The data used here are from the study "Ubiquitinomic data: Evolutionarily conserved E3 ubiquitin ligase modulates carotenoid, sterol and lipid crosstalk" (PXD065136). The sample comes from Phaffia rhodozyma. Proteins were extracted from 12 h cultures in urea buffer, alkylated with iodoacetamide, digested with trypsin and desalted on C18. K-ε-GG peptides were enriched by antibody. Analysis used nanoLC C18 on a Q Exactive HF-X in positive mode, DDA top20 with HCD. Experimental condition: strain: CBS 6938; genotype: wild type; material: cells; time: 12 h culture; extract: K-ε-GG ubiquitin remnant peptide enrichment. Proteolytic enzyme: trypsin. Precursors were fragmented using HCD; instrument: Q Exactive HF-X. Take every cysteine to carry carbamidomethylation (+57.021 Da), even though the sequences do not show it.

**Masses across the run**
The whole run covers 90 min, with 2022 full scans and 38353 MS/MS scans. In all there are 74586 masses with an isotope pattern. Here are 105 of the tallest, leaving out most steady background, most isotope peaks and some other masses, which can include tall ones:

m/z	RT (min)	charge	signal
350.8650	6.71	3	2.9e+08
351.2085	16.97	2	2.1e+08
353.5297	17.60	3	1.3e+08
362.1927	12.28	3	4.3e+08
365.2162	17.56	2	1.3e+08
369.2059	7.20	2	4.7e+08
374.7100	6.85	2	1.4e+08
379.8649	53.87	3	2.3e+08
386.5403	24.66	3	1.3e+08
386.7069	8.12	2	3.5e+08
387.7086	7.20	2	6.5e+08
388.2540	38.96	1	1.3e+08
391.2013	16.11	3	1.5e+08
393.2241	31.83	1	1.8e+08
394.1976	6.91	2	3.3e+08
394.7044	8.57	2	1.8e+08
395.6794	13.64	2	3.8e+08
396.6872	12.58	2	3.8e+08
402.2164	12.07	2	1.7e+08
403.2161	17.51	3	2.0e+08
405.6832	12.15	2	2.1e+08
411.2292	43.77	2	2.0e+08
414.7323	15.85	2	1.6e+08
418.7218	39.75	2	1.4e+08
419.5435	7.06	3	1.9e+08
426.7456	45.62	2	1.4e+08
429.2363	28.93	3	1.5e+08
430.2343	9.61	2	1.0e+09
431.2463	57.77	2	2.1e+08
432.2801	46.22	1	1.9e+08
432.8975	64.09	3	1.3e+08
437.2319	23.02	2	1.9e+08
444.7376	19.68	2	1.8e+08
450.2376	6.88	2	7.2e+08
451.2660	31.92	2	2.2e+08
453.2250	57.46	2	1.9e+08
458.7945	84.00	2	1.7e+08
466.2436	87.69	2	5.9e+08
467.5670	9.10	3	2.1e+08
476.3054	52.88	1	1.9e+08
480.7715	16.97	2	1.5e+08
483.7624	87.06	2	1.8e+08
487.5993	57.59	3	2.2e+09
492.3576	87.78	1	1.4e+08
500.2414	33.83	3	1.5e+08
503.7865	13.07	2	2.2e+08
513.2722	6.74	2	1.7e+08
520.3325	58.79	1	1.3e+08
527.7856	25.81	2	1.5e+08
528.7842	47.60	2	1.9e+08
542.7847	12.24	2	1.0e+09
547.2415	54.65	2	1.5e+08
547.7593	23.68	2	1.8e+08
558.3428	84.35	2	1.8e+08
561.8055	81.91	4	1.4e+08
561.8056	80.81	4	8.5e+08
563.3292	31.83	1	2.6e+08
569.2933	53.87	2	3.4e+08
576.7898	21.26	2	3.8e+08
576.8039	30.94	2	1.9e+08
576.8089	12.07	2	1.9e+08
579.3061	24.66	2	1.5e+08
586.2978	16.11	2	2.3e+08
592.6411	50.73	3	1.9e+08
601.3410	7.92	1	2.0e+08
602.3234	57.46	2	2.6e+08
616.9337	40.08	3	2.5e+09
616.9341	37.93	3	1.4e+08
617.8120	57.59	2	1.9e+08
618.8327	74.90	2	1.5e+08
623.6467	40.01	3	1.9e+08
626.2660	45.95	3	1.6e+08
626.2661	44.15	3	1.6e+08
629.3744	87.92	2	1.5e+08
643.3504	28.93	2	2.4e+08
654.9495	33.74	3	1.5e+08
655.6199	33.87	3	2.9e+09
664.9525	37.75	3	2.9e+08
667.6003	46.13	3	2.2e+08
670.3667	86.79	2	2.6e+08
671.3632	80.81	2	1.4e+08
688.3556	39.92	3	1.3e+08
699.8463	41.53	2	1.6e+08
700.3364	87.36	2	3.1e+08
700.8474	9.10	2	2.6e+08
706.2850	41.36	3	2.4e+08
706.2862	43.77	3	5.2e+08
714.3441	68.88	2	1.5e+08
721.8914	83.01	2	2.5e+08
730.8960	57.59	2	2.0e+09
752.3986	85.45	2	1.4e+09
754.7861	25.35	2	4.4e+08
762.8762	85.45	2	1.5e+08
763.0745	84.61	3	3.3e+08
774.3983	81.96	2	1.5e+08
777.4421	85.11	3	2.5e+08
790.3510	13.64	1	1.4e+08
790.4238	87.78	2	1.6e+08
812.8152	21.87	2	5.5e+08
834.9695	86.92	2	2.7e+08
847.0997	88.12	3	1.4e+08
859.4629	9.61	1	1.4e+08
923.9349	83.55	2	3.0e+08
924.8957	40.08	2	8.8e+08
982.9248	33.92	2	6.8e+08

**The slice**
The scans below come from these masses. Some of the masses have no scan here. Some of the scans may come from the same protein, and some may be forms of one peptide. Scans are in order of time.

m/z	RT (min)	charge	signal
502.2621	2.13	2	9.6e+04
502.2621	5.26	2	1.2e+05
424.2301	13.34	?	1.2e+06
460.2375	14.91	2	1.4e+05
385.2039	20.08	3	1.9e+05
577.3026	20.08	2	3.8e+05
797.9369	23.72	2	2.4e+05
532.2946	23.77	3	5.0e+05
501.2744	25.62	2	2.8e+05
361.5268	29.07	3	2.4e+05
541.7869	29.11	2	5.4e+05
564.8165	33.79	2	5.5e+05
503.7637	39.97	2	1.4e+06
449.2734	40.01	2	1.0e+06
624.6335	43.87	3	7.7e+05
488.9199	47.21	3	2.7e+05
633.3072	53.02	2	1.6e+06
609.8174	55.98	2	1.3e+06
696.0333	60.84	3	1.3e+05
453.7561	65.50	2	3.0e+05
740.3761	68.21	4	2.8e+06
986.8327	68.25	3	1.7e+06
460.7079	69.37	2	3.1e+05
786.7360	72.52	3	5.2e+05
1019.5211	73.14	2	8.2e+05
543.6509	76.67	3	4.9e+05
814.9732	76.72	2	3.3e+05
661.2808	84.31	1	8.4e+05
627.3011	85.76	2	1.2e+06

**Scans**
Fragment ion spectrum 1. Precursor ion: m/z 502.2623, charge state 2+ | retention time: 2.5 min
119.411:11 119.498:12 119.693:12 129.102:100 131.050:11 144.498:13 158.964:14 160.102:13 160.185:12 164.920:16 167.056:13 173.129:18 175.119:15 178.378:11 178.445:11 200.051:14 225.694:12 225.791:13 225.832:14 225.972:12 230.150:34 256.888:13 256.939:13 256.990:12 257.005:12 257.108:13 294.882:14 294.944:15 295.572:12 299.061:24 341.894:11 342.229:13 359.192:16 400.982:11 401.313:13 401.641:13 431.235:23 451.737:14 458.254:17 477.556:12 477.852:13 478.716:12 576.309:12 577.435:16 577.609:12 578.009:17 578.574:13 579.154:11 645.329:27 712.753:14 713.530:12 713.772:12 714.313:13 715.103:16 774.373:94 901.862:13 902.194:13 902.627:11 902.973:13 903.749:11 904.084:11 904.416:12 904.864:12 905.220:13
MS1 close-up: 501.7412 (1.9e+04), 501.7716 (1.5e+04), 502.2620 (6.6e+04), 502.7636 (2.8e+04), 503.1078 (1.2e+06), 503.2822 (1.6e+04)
Top candidate: TKEVDQQR (0.99)
Protein: RNA recognition motif domain (A0A0F7SIF5, Phaffia rhodozyma)
Ions assigned: 175.12 (y1), 431.24 (y3), 645.33 (y5), 774.37 (y6), 451.74 (y7^2+), 230.15 (b2), 359.19 (b3)

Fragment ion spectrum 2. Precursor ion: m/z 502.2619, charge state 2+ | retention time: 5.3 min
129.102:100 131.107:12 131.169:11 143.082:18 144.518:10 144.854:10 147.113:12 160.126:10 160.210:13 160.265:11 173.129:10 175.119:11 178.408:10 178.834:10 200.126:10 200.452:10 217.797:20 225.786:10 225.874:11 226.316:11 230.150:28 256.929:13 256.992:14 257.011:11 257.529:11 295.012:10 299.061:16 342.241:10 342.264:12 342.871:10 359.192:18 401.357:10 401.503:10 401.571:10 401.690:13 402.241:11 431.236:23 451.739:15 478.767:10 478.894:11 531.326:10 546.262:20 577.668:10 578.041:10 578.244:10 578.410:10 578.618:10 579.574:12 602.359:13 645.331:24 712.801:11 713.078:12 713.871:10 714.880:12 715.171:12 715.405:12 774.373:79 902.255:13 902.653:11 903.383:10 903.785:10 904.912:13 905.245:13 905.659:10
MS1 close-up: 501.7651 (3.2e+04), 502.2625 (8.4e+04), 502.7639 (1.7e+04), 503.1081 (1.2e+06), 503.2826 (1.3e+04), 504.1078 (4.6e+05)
Same precursor as scan 1, but 3 min later. Recurring here: that scan's b2, b3, y1, y3, y5, y6 and y7^2+.
Top candidate: TKEVDQQR (0.99)
Protein: RNA recognition motif domain (A0A0F7SIF5, Phaffia rhodozyma)
Ions assigned: 175.12 (y1), 431.24 (y3), 546.26 (y4), 645.33 (y5), 774.37 (y6), 451.74 (y7^2+), 230.15 (b2), 359.19 (b3)

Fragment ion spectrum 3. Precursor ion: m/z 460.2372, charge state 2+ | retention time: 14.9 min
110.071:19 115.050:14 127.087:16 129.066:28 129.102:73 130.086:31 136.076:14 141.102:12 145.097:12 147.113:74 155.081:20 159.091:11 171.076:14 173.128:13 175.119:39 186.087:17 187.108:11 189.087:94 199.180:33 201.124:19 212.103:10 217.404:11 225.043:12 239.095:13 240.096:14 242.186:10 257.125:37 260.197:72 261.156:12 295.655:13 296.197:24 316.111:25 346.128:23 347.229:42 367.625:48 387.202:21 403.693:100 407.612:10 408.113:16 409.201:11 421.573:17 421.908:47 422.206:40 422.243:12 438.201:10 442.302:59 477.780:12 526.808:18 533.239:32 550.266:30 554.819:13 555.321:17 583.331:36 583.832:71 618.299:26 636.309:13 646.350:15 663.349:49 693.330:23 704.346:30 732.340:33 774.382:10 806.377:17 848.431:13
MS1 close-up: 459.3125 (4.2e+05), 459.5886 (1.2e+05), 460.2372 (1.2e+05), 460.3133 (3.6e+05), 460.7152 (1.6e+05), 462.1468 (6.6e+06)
Top candidate: AGQLQGSMK (0.99)
Protein: stearoyl-CoA 9-desaturase (A0A0F7SQH3, Phaffia rhodozyma)
Ions assigned: 147.11 (y1), 422.21 (y4), 550.27 (y5), 663.35 (y6), 848.43 (y8), 129.07 (b2), 257.13 (b3), 129.10 (y1-H2O), 130.09 (y1-NH3), 533.24 (y5-NH3), 774.38 (y7-NH3), 387.20 (y7-H2O^2+), 240.10 (b3-NH3)

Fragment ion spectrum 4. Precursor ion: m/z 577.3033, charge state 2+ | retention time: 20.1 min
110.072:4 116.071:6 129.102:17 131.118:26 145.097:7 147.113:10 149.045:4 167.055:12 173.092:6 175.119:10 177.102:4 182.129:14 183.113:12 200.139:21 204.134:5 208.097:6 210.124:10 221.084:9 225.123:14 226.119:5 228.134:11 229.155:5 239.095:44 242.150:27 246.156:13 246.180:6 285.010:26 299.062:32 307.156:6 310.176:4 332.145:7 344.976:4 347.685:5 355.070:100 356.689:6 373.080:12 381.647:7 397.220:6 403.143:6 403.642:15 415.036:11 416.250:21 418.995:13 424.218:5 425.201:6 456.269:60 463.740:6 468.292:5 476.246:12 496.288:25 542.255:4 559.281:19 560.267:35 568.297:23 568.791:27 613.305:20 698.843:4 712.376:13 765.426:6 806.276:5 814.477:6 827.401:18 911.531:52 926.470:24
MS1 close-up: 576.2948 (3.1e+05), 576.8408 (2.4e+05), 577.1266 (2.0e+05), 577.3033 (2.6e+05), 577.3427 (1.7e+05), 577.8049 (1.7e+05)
Top candidate: QVVDVHTEAR (0.99)
Protein: RNA recognition motif domain (A0A0F7SIF5, Phaffia rhodozyma)
Ions assigned: 175.12 (y1), 246.16 (y2), 476.25 (y4), 613.31 (y5), 307.16 (y5^2+), 712.38 (y6), 356.69 (y6^2+), 827.40 (y7), 926.47 (y8), 463.74 (y8^2+), 228.13 (b2), 347.69 (y6-H2O^2+), 210.12 (b2-H2O), 310.18 (b3-NH3), 424.22 (b4-H2O), 425.20 (b4-NH3), 200.14 (a2), 568.30 (parent-H2O^2+), 568.79 (parent-NH3^2+), 110.07 (immonium H)

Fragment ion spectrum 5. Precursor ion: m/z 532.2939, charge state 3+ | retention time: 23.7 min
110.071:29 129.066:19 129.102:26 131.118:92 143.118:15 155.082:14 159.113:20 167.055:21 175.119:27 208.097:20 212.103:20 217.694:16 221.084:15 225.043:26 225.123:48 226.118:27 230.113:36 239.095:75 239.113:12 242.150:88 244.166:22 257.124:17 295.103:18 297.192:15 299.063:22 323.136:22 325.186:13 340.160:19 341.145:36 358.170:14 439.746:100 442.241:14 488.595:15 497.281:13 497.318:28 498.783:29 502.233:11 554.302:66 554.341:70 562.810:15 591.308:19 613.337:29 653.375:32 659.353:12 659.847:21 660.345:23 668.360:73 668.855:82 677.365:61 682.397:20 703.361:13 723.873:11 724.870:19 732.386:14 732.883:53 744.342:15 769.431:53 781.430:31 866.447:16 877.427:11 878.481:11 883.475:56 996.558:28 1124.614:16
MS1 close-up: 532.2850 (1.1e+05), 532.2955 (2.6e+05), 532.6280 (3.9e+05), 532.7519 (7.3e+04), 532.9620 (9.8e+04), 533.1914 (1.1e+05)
Top candidate: LQQTQLNSQGPRPK (0.99)
Protein: stearoyl-CoA 9-desaturase (A0A0F7SQH3, Phaffia rhodozyma)
Ions assigned: 244.17 (y2), 497.32 (y4), 554.34 (y5), 682.40 (y6), 769.43 (y7), 883.48 (y8), 442.24 (y8^2+), 996.56 (y9), 498.78 (y9^2+), 1124.61 (y10), 562.81 (y10^2+), 613.34 (y11^2+), 677.37 (y12^2+), 242.15 (b2), 129.10 (y1-H2O), 866.45 (y8-NH3), 554.30 (y10-NH3^2+), 668.36 (y12-H2O^2+), 668.86 (y12-NH3^2+), 732.39 (y13-H2O^2+), 732.88 (y13-NH3^2+), 225.12 (b2-NH3), 155.08 (int. GP), 212.10 (int. QT-H2O), 230.11 (int. QT), 257.12 (int. QQ), 340.16 (int. QQT-H2O), 358.17 (int. QQT)

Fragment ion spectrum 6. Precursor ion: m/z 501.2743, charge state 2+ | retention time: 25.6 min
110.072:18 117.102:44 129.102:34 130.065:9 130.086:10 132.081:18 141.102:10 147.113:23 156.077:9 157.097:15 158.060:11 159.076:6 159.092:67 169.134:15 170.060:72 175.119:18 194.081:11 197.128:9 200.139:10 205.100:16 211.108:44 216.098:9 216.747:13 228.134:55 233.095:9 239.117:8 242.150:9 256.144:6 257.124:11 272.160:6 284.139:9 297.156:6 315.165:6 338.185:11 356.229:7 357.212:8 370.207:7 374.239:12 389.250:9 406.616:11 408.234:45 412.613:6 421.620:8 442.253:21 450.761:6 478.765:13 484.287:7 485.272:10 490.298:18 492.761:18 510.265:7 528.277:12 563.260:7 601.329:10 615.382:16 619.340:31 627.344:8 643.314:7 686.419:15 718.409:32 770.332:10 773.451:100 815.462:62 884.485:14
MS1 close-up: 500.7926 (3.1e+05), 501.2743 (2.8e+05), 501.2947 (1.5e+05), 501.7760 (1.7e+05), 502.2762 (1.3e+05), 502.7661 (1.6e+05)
Top candidate: WPVETK(gg)K (0.99)
Protein: stearoyl-CoA 9-desaturase (A0A0F7SQH3, Phaffia rhodozyma)
Ions assigned: 147.11 (y1), 389.25 (y2), 490.30 (y3), 619.34 (y4), 718.41 (y5), 815.46 (y6), 408.23 (y6^2+), 284.14 (b2), 129.10 (y1-H2O), 130.09 (y1-NH3), 601.33 (y4-H2O), 256.14 (a2), 492.76 (parent-NH3^2+), 159.09 (immonium W)

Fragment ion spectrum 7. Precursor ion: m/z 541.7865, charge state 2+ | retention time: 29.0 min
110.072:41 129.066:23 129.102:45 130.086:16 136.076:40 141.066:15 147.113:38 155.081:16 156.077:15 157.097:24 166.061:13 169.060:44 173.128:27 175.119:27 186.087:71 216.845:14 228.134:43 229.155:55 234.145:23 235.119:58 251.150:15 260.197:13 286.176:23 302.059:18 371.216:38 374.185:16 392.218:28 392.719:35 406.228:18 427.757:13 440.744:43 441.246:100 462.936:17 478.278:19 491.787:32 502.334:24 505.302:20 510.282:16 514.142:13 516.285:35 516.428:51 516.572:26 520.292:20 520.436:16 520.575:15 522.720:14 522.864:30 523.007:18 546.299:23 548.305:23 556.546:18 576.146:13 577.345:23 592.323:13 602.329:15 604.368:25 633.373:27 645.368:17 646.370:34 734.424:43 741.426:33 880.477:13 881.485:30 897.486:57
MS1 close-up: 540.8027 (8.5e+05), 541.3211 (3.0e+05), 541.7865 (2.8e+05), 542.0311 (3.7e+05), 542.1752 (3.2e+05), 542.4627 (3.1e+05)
Top candidate: GQYTMK(gg)LK (0.99)
Protein: stearoyl-CoA 9-desaturase (A0A0F7SQH3, Phaffia rhodozyma)
Ions assigned: 147.11 (y1), 260.20 (y2), 502.33 (y3), 633.37 (y4), 734.42 (y5), 897.49 (y6), 186.09 (b2), 129.10 (y1-H2O), 130.09 (y1-NH3), 169.06 (b2-NH3), 136.08 (immonium Y)
Looks chimeric with: VGALHVVTASK, charge 2, m/z 541.32; its peaks: 157.10 (b2), 228.13 (b3), 234.15 (y2), 406.23 (y4), 478.28 (b5), 505.30 (y5), 577.35 (b6), 604.37 (y6), 741.43 (y7)

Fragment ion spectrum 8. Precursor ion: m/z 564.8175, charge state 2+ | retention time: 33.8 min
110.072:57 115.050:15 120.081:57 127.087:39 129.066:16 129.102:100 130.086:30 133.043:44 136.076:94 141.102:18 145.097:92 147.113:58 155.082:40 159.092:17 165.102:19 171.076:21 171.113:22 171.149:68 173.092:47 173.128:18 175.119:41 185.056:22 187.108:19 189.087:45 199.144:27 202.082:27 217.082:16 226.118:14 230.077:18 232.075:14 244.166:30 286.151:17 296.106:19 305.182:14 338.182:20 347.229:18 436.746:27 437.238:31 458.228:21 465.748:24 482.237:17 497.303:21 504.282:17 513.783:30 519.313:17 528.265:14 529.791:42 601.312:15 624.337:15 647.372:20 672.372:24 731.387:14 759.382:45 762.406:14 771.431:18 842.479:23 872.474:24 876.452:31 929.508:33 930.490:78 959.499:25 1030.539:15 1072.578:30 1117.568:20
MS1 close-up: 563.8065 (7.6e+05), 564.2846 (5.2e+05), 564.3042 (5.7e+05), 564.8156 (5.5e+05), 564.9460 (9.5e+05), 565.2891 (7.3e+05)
Top candidate: VVGPEQTISAK (0.90)
Protein: RNA recognition motif domain (A0A0F7SIF5, Phaffia rhodozyma)
Ions assigned: 147.11 (y1), 305.18 (y3), 519.31 (y5), 647.37 (y6), 437.24 (y8^2+), 930.49 (y9), 465.75 (y9^2+), 199.14 (b2), 129.10 (y1-H2O), 130.09 (y1-NH3), 759.38 (y7-NH3), 171.15 (a2)

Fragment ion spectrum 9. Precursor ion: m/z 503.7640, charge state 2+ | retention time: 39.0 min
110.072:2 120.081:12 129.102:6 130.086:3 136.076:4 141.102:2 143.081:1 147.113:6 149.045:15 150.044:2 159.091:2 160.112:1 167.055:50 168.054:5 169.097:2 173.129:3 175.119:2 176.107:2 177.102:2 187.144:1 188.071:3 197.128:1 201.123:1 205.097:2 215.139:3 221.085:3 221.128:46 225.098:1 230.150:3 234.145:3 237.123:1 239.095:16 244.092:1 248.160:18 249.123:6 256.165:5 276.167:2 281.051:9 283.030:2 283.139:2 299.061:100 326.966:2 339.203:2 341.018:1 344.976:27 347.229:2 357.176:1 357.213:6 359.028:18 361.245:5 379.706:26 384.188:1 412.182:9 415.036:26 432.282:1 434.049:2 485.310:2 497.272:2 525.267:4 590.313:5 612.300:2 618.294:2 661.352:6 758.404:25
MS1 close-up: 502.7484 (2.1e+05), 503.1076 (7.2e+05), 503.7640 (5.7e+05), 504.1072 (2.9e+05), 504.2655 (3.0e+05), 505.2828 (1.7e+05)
Top candidate: TFPANEISK (0.99)
Protein: stearoyl-CoA 9-desaturase (A0A0F7SQH3, Phaffia rhodozyma)
Ions assigned: 147.11 (y1), 234.15 (y2), 347.23 (y3), 590.31 (y5), 661.35 (y6), 758.40 (y7), 379.71 (y7^2+), 249.12 (b2), 129.10 (y1-H2O), 130.09 (y1-NH3), 221.13 (a2), 283.14 (int. PAN), 357.18 (int. NEI), 412.18 (int. PANE), 525.27 (int. PANEI), 612.30 (int. PANEIS), 120.08 (immonium F)

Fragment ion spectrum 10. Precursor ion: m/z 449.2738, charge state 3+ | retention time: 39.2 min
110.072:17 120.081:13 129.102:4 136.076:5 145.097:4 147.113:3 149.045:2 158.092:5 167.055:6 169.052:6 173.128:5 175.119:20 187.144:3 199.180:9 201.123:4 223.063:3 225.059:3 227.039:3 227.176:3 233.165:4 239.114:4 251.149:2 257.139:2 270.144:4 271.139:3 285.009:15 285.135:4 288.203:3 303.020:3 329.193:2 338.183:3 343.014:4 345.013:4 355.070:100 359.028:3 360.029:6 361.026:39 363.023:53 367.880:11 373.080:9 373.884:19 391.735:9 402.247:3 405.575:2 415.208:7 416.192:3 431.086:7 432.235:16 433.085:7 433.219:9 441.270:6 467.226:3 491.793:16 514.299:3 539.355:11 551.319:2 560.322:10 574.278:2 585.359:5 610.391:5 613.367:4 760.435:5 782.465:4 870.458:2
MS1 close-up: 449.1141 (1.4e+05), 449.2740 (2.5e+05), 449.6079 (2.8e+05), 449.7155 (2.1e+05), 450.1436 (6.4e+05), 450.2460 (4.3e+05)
Top candidate: IIHTVPSLRPGR (0.90)
Protein: stearoyl-CoA 9-desaturase (A0A0F7SQH3, Phaffia rhodozyma)
Ions assigned: 175.12 (y1), 329.19 (y3), 782.47 (y7), 391.74 (y7^2+), 441.27 (y8^2+), 491.79 (y9^2+), 560.32 (y10^2+), 373.88 (y10^3+), 227.18 (b2), 158.09 (y1-NH3), 551.32 (y10-H2O^2+), 199.18 (a2), 110.07 (immonium H)

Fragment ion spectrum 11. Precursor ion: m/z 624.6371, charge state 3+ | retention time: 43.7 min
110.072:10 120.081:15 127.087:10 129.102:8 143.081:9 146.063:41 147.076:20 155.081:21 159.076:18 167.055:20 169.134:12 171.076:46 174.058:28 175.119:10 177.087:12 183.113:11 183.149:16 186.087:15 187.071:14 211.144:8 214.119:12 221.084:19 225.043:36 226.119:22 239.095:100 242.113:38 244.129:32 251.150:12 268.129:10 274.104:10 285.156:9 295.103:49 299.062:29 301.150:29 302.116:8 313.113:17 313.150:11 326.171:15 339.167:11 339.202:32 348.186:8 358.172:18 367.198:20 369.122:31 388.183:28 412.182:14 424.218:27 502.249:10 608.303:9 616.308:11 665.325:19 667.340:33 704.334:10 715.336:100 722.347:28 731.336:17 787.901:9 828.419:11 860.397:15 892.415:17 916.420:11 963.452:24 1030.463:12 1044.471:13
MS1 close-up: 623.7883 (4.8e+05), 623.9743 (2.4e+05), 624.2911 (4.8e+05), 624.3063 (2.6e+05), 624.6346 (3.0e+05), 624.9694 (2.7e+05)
Top candidate: HLYTTDGQQLPNAEER (0.90)
Protein: stearoyl-CoA 9-desaturase (A0A0F7SQH3, Phaffia rhodozyma)
Ions assigned: 175.12 (y1), 715.34 (y6), 358.17 (y6^2+), 828.42 (y7), 251.15 (b2), 616.31 (b5), 731.34 (b6), 916.42 (b8), 1044.47 (b9), 110.07 (immonium H)

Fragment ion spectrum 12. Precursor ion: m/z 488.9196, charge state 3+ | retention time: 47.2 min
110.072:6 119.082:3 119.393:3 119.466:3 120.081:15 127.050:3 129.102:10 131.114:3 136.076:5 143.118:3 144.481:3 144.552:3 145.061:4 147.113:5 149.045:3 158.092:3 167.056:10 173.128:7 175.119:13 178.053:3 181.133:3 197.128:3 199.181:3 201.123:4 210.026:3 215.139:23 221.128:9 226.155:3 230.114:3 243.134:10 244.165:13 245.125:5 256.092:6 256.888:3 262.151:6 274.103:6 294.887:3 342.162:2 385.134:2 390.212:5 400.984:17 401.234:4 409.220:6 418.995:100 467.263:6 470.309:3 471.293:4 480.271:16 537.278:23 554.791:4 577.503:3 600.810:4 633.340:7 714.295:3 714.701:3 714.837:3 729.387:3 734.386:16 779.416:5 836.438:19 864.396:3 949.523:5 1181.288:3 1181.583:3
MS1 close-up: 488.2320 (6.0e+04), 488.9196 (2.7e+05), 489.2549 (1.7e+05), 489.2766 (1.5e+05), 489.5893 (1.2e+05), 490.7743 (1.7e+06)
Top candidate: LEGSELGK(gg)GAFSR (0.99)
Protein: Kinase-like protein (A0A0F7SF87, Phaffia rhodozyma)
Ions assigned: 175.12 (y1), 262.15 (y2), 409.22 (y3), 537.28 (y5), 779.42 (y6), 390.21 (y6^2+), 836.44 (y7), 949.52 (y8), 243.13 (b2), 158.09 (y1-NH3), 245.13 (y2-NH3), 215.14 (a2), 256.09 (int. EGS-H2O), 274.10 (int. EGS), 120.08 (immonium F)

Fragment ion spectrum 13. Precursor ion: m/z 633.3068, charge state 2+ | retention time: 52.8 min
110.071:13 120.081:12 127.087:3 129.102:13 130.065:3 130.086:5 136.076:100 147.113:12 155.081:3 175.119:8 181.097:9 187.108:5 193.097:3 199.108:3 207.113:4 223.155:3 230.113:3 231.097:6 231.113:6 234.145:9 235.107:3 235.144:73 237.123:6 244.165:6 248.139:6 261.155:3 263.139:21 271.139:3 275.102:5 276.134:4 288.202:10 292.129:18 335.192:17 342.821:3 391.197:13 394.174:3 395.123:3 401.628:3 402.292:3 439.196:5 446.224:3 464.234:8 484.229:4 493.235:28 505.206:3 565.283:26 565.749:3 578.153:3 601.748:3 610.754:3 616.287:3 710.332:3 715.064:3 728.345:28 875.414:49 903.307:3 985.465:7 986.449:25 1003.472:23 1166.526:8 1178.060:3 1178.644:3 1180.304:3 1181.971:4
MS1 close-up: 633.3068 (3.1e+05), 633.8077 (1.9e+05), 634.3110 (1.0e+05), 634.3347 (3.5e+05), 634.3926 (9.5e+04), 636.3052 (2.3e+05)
Top candidate: VYQFYTETSK (0.99)
Protein: RNA recognition motif domain (A0A0F7SIF5, Phaffia rhodozyma)
Ions assigned: 147.11 (y1), 234.15 (y2), 335.19 (y3), 464.23 (y4), 565.28 (y5), 728.35 (y6), 875.41 (y7), 1003.47 (y8), 1166.53 (y9), 263.14 (b2), 391.20 (b3), 129.10 (y1-H2O), 130.09 (y1-NH3), 446.22 (y4-H2O), 710.33 (y6-H2O), 985.47 (y8-H2O), 986.45 (y8-NH3), 493.24 (y8-H2O^2+), 235.14 (a2), 231.10 (int. TE), 248.14 (int. QF-CO), 276.13 (int. QF), 292.13 (int. YQ), 439.20 (int. YQF), 120.08 (immonium F), 136.08 (immonium Y)

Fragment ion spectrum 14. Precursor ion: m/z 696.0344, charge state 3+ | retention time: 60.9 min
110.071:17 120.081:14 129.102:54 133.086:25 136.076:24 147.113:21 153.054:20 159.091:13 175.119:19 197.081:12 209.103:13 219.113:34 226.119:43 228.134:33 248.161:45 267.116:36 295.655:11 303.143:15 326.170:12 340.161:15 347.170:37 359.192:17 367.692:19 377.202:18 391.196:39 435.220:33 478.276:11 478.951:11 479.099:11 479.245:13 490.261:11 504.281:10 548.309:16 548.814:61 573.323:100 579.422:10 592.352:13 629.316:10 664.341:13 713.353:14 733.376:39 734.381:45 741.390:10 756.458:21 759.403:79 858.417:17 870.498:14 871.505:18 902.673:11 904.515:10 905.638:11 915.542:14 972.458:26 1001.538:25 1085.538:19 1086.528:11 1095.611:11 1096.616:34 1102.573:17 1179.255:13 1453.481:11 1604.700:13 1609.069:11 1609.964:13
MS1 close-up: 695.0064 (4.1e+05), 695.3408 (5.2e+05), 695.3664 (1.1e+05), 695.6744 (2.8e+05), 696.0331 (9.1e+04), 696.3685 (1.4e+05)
Top candidate: KLEEETQNLK(gg)WPVETK (0.99)
Protein: stearoyl-CoA 9-desaturase (A0A0F7SQH3, Phaffia rhodozyma)
Ions assigned: 147.11 (y1), 248.16 (y2), 377.20 (y3), 573.32 (y5), 759.40 (y6), 1001.54 (y7), 629.32 (b5), 858.42 (b7), 972.46 (b8), 1085.54 (b9), 664.34 (b10^2+), 129.10 (y1-H2O), 359.19 (y3-H2O), 741.39 (y6-H2O), 1096.62 (y8-H2O), 548.81 (y8-H2O^2+), 326.17 (int. PVE), 159.09 (immonium W)

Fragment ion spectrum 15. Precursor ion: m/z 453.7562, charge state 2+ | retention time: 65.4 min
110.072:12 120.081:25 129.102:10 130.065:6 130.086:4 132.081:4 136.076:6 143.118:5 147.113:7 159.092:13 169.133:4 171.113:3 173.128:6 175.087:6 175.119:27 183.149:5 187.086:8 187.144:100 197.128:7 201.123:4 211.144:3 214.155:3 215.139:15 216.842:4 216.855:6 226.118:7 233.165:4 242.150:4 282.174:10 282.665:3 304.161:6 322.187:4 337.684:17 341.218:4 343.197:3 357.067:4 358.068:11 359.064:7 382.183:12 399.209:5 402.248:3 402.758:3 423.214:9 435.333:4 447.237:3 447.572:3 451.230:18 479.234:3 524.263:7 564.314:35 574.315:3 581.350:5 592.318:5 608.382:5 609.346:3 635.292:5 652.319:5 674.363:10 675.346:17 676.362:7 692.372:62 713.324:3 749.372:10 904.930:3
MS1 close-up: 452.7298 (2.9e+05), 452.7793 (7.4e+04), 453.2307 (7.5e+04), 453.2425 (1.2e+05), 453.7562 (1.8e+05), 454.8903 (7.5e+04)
Top candidate: TLQLFER (0.99)
Protein: Pkinase-domain-containing protein (A0A0F7SEF5, Phaffia rhodozyma)
Ions assigned: 175.12 (y1), 304.16 (y2), 451.23 (y3), 564.31 (y4), 692.37 (y5), 215.14 (b2), 343.20 (b3), 674.36 (y5-H2O), 675.35 (y5-NH3), 337.68 (y5-H2O^2+), 197.13 (b2-H2O), 187.14 (a2), 214.16 (int. LQ-CO), 242.15 (int. LQ), 120.08 (immonium F)

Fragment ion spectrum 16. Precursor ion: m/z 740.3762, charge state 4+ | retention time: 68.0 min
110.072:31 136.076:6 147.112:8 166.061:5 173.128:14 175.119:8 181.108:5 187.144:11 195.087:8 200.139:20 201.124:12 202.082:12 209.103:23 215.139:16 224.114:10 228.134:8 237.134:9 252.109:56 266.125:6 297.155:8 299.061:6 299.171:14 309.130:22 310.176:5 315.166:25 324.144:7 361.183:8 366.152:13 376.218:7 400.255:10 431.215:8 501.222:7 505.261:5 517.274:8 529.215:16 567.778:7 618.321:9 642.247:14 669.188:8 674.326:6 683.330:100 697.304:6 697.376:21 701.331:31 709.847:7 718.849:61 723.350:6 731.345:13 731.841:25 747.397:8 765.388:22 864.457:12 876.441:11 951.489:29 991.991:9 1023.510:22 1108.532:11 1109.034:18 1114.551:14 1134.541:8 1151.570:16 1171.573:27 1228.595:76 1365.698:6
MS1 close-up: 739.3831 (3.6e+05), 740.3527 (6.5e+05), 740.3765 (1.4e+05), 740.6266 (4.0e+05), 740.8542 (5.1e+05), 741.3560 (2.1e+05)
Top candidate: ISNITLTPGHDGTQSATIQFEK(gg)ESAAK (0.90)
Protein: RNA recognition motif domain (A0A0F7SIF5, Phaffia rhodozyma)
Ions assigned: 147.11 (y1), 376.22 (y4), 505.26 (y5), 747.40 (y6), 876.44 (y7), 1023.51 (y8), 1151.57 (y9), 1365.70 (y11), 1108.53 (y20^2+), 201.12 (b2), 315.17 (b3), 200.14 (y2-H2O), 1134.54 (y9-NH3), 567.78 (y9-NH3^2+), 297.16 (b3-H2O), 709.85 (b14-NH3^2+), 173.13 (a2), 110.07 (immonium H), 1109.03 (y20^2+ 13C)

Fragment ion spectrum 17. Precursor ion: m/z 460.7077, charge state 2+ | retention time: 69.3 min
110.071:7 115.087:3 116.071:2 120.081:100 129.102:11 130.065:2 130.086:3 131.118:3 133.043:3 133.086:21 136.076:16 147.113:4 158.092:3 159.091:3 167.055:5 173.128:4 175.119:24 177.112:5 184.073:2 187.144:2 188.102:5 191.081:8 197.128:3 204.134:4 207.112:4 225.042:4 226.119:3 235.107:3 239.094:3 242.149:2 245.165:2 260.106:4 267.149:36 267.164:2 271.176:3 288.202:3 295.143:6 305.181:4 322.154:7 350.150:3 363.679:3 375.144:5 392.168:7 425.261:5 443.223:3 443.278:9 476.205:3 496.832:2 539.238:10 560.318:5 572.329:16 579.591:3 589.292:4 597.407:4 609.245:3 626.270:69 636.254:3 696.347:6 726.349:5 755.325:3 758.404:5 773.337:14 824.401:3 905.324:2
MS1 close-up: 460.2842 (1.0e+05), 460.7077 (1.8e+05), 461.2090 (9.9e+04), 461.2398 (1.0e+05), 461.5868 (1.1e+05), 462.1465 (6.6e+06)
Top candidate: FFSFCGR (0.99)
Protein: RNA recognition motif domain (A0A0F7SIF5, Phaffia rhodozyma)
Ions assigned: 175.12 (y1), 392.17 (y3), 539.24 (y4), 626.27 (y5), 773.34 (y6), 295.14 (b2), 158.09 (y1-NH3), 375.14 (y3-NH3), 609.25 (y5-NH3), 755.33 (y6-H2O), 267.15 (a2), 207.11 (int. FS-CO), 235.11 (int. FS), 120.08 (immonium F), 133.04 (immonium C(cam))

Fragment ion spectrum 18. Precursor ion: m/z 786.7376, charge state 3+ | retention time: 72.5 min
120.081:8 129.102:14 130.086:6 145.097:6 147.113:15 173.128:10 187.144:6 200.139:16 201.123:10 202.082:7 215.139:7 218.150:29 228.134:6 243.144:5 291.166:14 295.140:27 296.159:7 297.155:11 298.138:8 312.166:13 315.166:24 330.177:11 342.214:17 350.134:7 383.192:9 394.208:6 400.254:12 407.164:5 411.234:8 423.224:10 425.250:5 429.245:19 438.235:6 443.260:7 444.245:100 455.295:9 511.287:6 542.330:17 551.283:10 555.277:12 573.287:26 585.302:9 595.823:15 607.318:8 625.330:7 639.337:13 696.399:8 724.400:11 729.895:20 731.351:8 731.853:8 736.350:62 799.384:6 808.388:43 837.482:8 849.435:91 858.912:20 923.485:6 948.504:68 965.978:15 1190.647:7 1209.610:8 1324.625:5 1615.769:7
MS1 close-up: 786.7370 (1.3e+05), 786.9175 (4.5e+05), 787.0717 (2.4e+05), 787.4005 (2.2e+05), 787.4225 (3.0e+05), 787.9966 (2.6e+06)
Relative to scan 16, this peptide measures about 600.28 Da lighter. Shared peaks include scan 16's b2, b3 and y1. Shifted by that mass, divided by the ion's charge: scan 16's y8 to 423.22 (y3 here), y9 to 551.28 (y4 here), y20^2+ to 808.39 (y15^2+ here).
Top candidate: ISNITLTPGHDGTQSATIQFEK (0.99)
Protein: RNA recognition motif domain (A0A0F7SIF5, Phaffia rhodozyma)
Ions assigned: 147.11 (y1), 423.22 (y3), 551.28 (y4), 923.49 (y8), 1209.61 (y11), 1324.63 (y12), 731.35 (y13^2+), 1615.77 (y15), 808.39 (y15^2+), 858.91 (y16^2+), 965.98 (y18^2+), 201.12 (b2), 315.17 (b3), 129.10 (y1-H2O), 130.09 (y1-NH3), 799.38 (y15-H2O^2+), 297.16 (b3-H2O), 298.14 (b3-NH3), 511.29 (b5-H2O), 173.13 (a2), 407.16 (int. PGHD), 120.08 (immonium F), 731.85 (y13^2+ 13C)

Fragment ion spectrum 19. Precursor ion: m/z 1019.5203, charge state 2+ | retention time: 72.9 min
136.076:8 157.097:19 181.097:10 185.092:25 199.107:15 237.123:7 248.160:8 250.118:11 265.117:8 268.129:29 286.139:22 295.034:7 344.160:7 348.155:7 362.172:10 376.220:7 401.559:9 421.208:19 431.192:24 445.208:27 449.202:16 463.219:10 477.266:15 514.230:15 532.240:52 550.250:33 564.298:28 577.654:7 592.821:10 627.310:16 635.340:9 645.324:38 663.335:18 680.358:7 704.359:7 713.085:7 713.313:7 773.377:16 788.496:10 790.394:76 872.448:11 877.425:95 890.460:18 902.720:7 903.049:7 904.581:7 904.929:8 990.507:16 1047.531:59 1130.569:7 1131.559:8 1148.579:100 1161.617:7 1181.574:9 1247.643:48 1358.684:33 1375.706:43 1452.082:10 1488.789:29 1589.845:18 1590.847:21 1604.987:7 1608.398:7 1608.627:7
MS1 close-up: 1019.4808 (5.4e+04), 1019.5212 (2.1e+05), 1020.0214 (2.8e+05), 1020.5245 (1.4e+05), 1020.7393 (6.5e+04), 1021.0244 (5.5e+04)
Top candidate: SPTYTIQVTGISPESTQTK (0.99)
Protein: RNA recognition motif domain (A0A0F7SIF5, Phaffia rhodozyma)
Ions assigned: 248.16 (y2), 376.22 (y3), 477.27 (y4), 564.30 (y5), 790.39 (y7), 877.43 (y8), 990.51 (y9), 1047.53 (y10), 1148.58 (y11), 1247.64 (y12), 1375.71 (y13), 1488.79 (y14), 1589.85 (y15), 185.09 (b2), 286.14 (b3), 449.20 (b4), 550.25 (b5), 663.34 (b6), 890.46 (b8), 1161.62 (b11), 1130.57 (y11-H2O), 1131.56 (y11-NH3), 1358.68 (y13-NH3), 268.13 (b3-H2O), 431.19 (b4-H2O), 532.24 (b5-H2O), 645.32 (b6-H2O), 773.38 (b7-H2O), 872.45 (b8-H2O), 157.10 (a2), 421.21 (a4), 635.34 (a6), 181.10 (int. PT-H2O), 199.11 (int. PT), 237.12 (int. TY-CO), 265.12 (int. TY), 344.16 (int. PTY-H2O), 362.17 (int. PTY), 463.22 (int. PTYT), 704.36 (int. PTYTIQ), 136.08 (immonium Y), 1590.85 (y15 13C)

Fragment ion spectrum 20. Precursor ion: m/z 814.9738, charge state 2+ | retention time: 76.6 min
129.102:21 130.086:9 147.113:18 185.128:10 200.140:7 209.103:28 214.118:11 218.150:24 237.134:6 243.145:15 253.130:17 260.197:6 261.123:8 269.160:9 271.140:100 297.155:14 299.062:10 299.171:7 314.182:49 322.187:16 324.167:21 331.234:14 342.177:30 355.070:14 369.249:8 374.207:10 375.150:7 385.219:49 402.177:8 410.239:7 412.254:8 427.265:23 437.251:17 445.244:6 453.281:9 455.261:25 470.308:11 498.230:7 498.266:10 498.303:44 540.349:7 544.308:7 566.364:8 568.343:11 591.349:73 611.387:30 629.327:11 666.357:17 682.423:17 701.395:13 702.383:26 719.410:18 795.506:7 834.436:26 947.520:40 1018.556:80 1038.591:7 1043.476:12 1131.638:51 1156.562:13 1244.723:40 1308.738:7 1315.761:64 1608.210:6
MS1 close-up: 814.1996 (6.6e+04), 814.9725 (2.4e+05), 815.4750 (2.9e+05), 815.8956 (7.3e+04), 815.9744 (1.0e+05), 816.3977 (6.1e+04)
Top candidate: AK(gg)ALLALDQPYLAK (0.99)
Protein: Tetratricopeptide-like helical (A0A0F7SWD1, Phaffia rhodozyma)
Ions assigned: 147.11 (y1), 218.15 (y2), 331.23 (y3), 591.35 (y5), 719.41 (y6), 834.44 (y7), 947.52 (y8), 1018.56 (y9), 1131.64 (y10), 1244.72 (y11), 1315.76 (y12), 314.18 (b2), 385.22 (b3), 498.30 (b4), 611.39 (b5), 682.42 (b6), 795.51 (b7), 1038.59 (b9), 129.10 (y1-H2O), 130.09 (y1-NH3), 200.14 (y2-H2O), 702.38 (y6-NH3), 297.16 (b2-NH3), 470.31 (a4), 185.13 (int. AL), 261.12 (int. PY), 369.25 (int. ALLA), 374.21 (int. PYL), 427.27 (int. K(gg)AL), 445.24 (int. PYLA), 540.35 (int. K(gg)ALL)

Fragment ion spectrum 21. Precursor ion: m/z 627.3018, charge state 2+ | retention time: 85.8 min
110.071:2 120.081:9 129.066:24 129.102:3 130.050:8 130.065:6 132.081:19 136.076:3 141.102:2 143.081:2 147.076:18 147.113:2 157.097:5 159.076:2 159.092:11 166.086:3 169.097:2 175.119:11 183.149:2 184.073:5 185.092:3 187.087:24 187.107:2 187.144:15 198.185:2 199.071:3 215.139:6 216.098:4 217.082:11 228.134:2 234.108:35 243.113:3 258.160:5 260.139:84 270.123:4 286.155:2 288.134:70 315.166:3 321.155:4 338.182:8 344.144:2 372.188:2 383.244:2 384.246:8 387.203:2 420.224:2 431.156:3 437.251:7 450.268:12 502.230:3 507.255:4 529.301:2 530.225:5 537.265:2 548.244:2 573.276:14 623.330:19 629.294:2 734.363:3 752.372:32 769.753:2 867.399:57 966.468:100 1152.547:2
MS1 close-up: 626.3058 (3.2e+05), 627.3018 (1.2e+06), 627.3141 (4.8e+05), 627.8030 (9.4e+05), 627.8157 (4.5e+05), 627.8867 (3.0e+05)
Top candidate: TWVDEWVYR (0.99)
Protein: Reductases with broad range of substrate specificities (A0A0F7SLP9, Phaffia rhodozyma)
Ions assigned: 175.12 (y1), 338.18 (y2), 437.25 (y3), 623.33 (y4), 752.37 (y5), 867.40 (y6), 966.47 (y7), 1152.55 (y8), 288.13 (b2), 387.20 (b3), 502.23 (b4), 321.16 (y2-NH3), 420.22 (y3-NH3), 734.36 (y5-H2O), 270.12 (b2-H2O), 260.14 (a2), 258.16 (int. WV-CO), 286.16 (int. WV), 344.14 (int. VDE), 431.16 (int. DEW), 530.23 (int. WVDE), 136.08 (immonium Y), 159.09 (immonium W)

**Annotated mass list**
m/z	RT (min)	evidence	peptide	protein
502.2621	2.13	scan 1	TKEVDQQR	RNA recognition motif domain (A0A0F7SIF5)
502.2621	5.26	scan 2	TKEVDQQR	RNA recognition motif domain (A0A0F7SIF5)
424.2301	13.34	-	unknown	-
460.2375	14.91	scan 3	AGQLQGSMK	stearoyl-CoA 9-desaturase (A0A0F7SQH3)
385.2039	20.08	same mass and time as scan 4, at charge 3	QVVDVHTEAR	RNA recognition motif domain (A0A0F7SIF5)
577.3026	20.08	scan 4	QVVDVHTEAR	RNA recognition motif domain (A0A0F7SIF5)
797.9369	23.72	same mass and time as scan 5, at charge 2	LQQTQLNSQGPRPK	stearoyl-CoA 9-desaturase (A0A0F7SQH3)
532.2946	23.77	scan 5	LQQTQLNSQGPRPK	stearoyl-CoA 9-desaturase (A0A0F7SQH3)
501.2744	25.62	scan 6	WPVETK(gg)K	stearoyl-CoA 9-desaturase (A0A0F7SQH3)
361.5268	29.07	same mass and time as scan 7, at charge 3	GQYTMK(gg)LK	stearoyl-CoA 9-desaturase (A0A0F7SQH3)
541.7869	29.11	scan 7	GQYTMK(gg)LK	stearoyl-CoA 9-desaturase (A0A0F7SQH3)
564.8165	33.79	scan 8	VVGPEQTISAK	RNA recognition motif domain (A0A0F7SIF5)
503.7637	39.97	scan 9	TFPANEISK	stearoyl-CoA 9-desaturase (A0A0F7SQH3)
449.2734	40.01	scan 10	IIHTVPSLRPGR	stearoyl-CoA 9-desaturase (A0A0F7SQH3)
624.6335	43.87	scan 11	HLYTTDGQQLPNAEER	stearoyl-CoA 9-desaturase (A0A0F7SQH3)
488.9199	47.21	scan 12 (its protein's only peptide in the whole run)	LEGSELGK(gg)GAFSR	Kinase-like protein (A0A0F7SF87) (rests on one peptide)
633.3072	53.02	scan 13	VYQFYTETSK	RNA recognition motif domain (A0A0F7SIF5)
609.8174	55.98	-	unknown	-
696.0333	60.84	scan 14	KLEEETQNLK(gg)WPVETK	stearoyl-CoA 9-desaturase (A0A0F7SQH3)
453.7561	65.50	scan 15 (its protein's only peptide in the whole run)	TLQLFER	Pkinase-domain-containing protein (A0A0F7SEF5) (rests on one peptide)
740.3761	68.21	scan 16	ISNITLTPGHDGTQSATIQFEK(gg)ESAAK	RNA recognition motif domain (A0A0F7SIF5)
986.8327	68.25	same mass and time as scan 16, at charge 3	ISNITLTPGHDGTQSATIQFEK(gg)ESAAK	RNA recognition motif domain (A0A0F7SIF5)
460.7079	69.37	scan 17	FFSFCGR	RNA recognition motif domain (A0A0F7SIF5)
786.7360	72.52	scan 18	ISNITLTPGHDGTQSATIQFEK	RNA recognition motif domain (A0A0F7SIF5)
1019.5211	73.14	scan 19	SPTYTIQVTGISPESTQTK	RNA recognition motif domain (A0A0F7SIF5)
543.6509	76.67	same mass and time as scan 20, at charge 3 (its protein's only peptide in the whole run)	AK(gg)ALLALDQPYLAK	Tetratricopeptide-like helical (A0A0F7SWD1) (rests on one peptide)
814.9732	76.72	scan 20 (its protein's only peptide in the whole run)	AK(gg)ALLALDQPYLAK	Tetratricopeptide-like helical (A0A0F7SWD1) (rests on one peptide)
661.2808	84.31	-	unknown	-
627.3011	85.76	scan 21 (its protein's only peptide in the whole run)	TWVDEWVYR	Reductases with broad range of substrate specificities (A0A0F7SLP9) (rests on one peptide)

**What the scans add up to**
- Scans 1, 2, 4, 8, 13, 16, 17, 18 and 19: 8 peptides of RNA recognition motif domain (A0A0F7SIF5, Phaffia rhodozyma). These scans cover residues 2-20, 24-57, 149-159, 175-182 and 204-223 of its 268 residues.
- Scans 3, 5, 6, 7, 9, 10, 11 and 14: 8 peptides of stearoyl-CoA 9-desaturase (A0A0F7SQH3, Phaffia rhodozyma). These scans cover residues 343-376, 476-505, 531-542 and 546-554 of its 568 residues.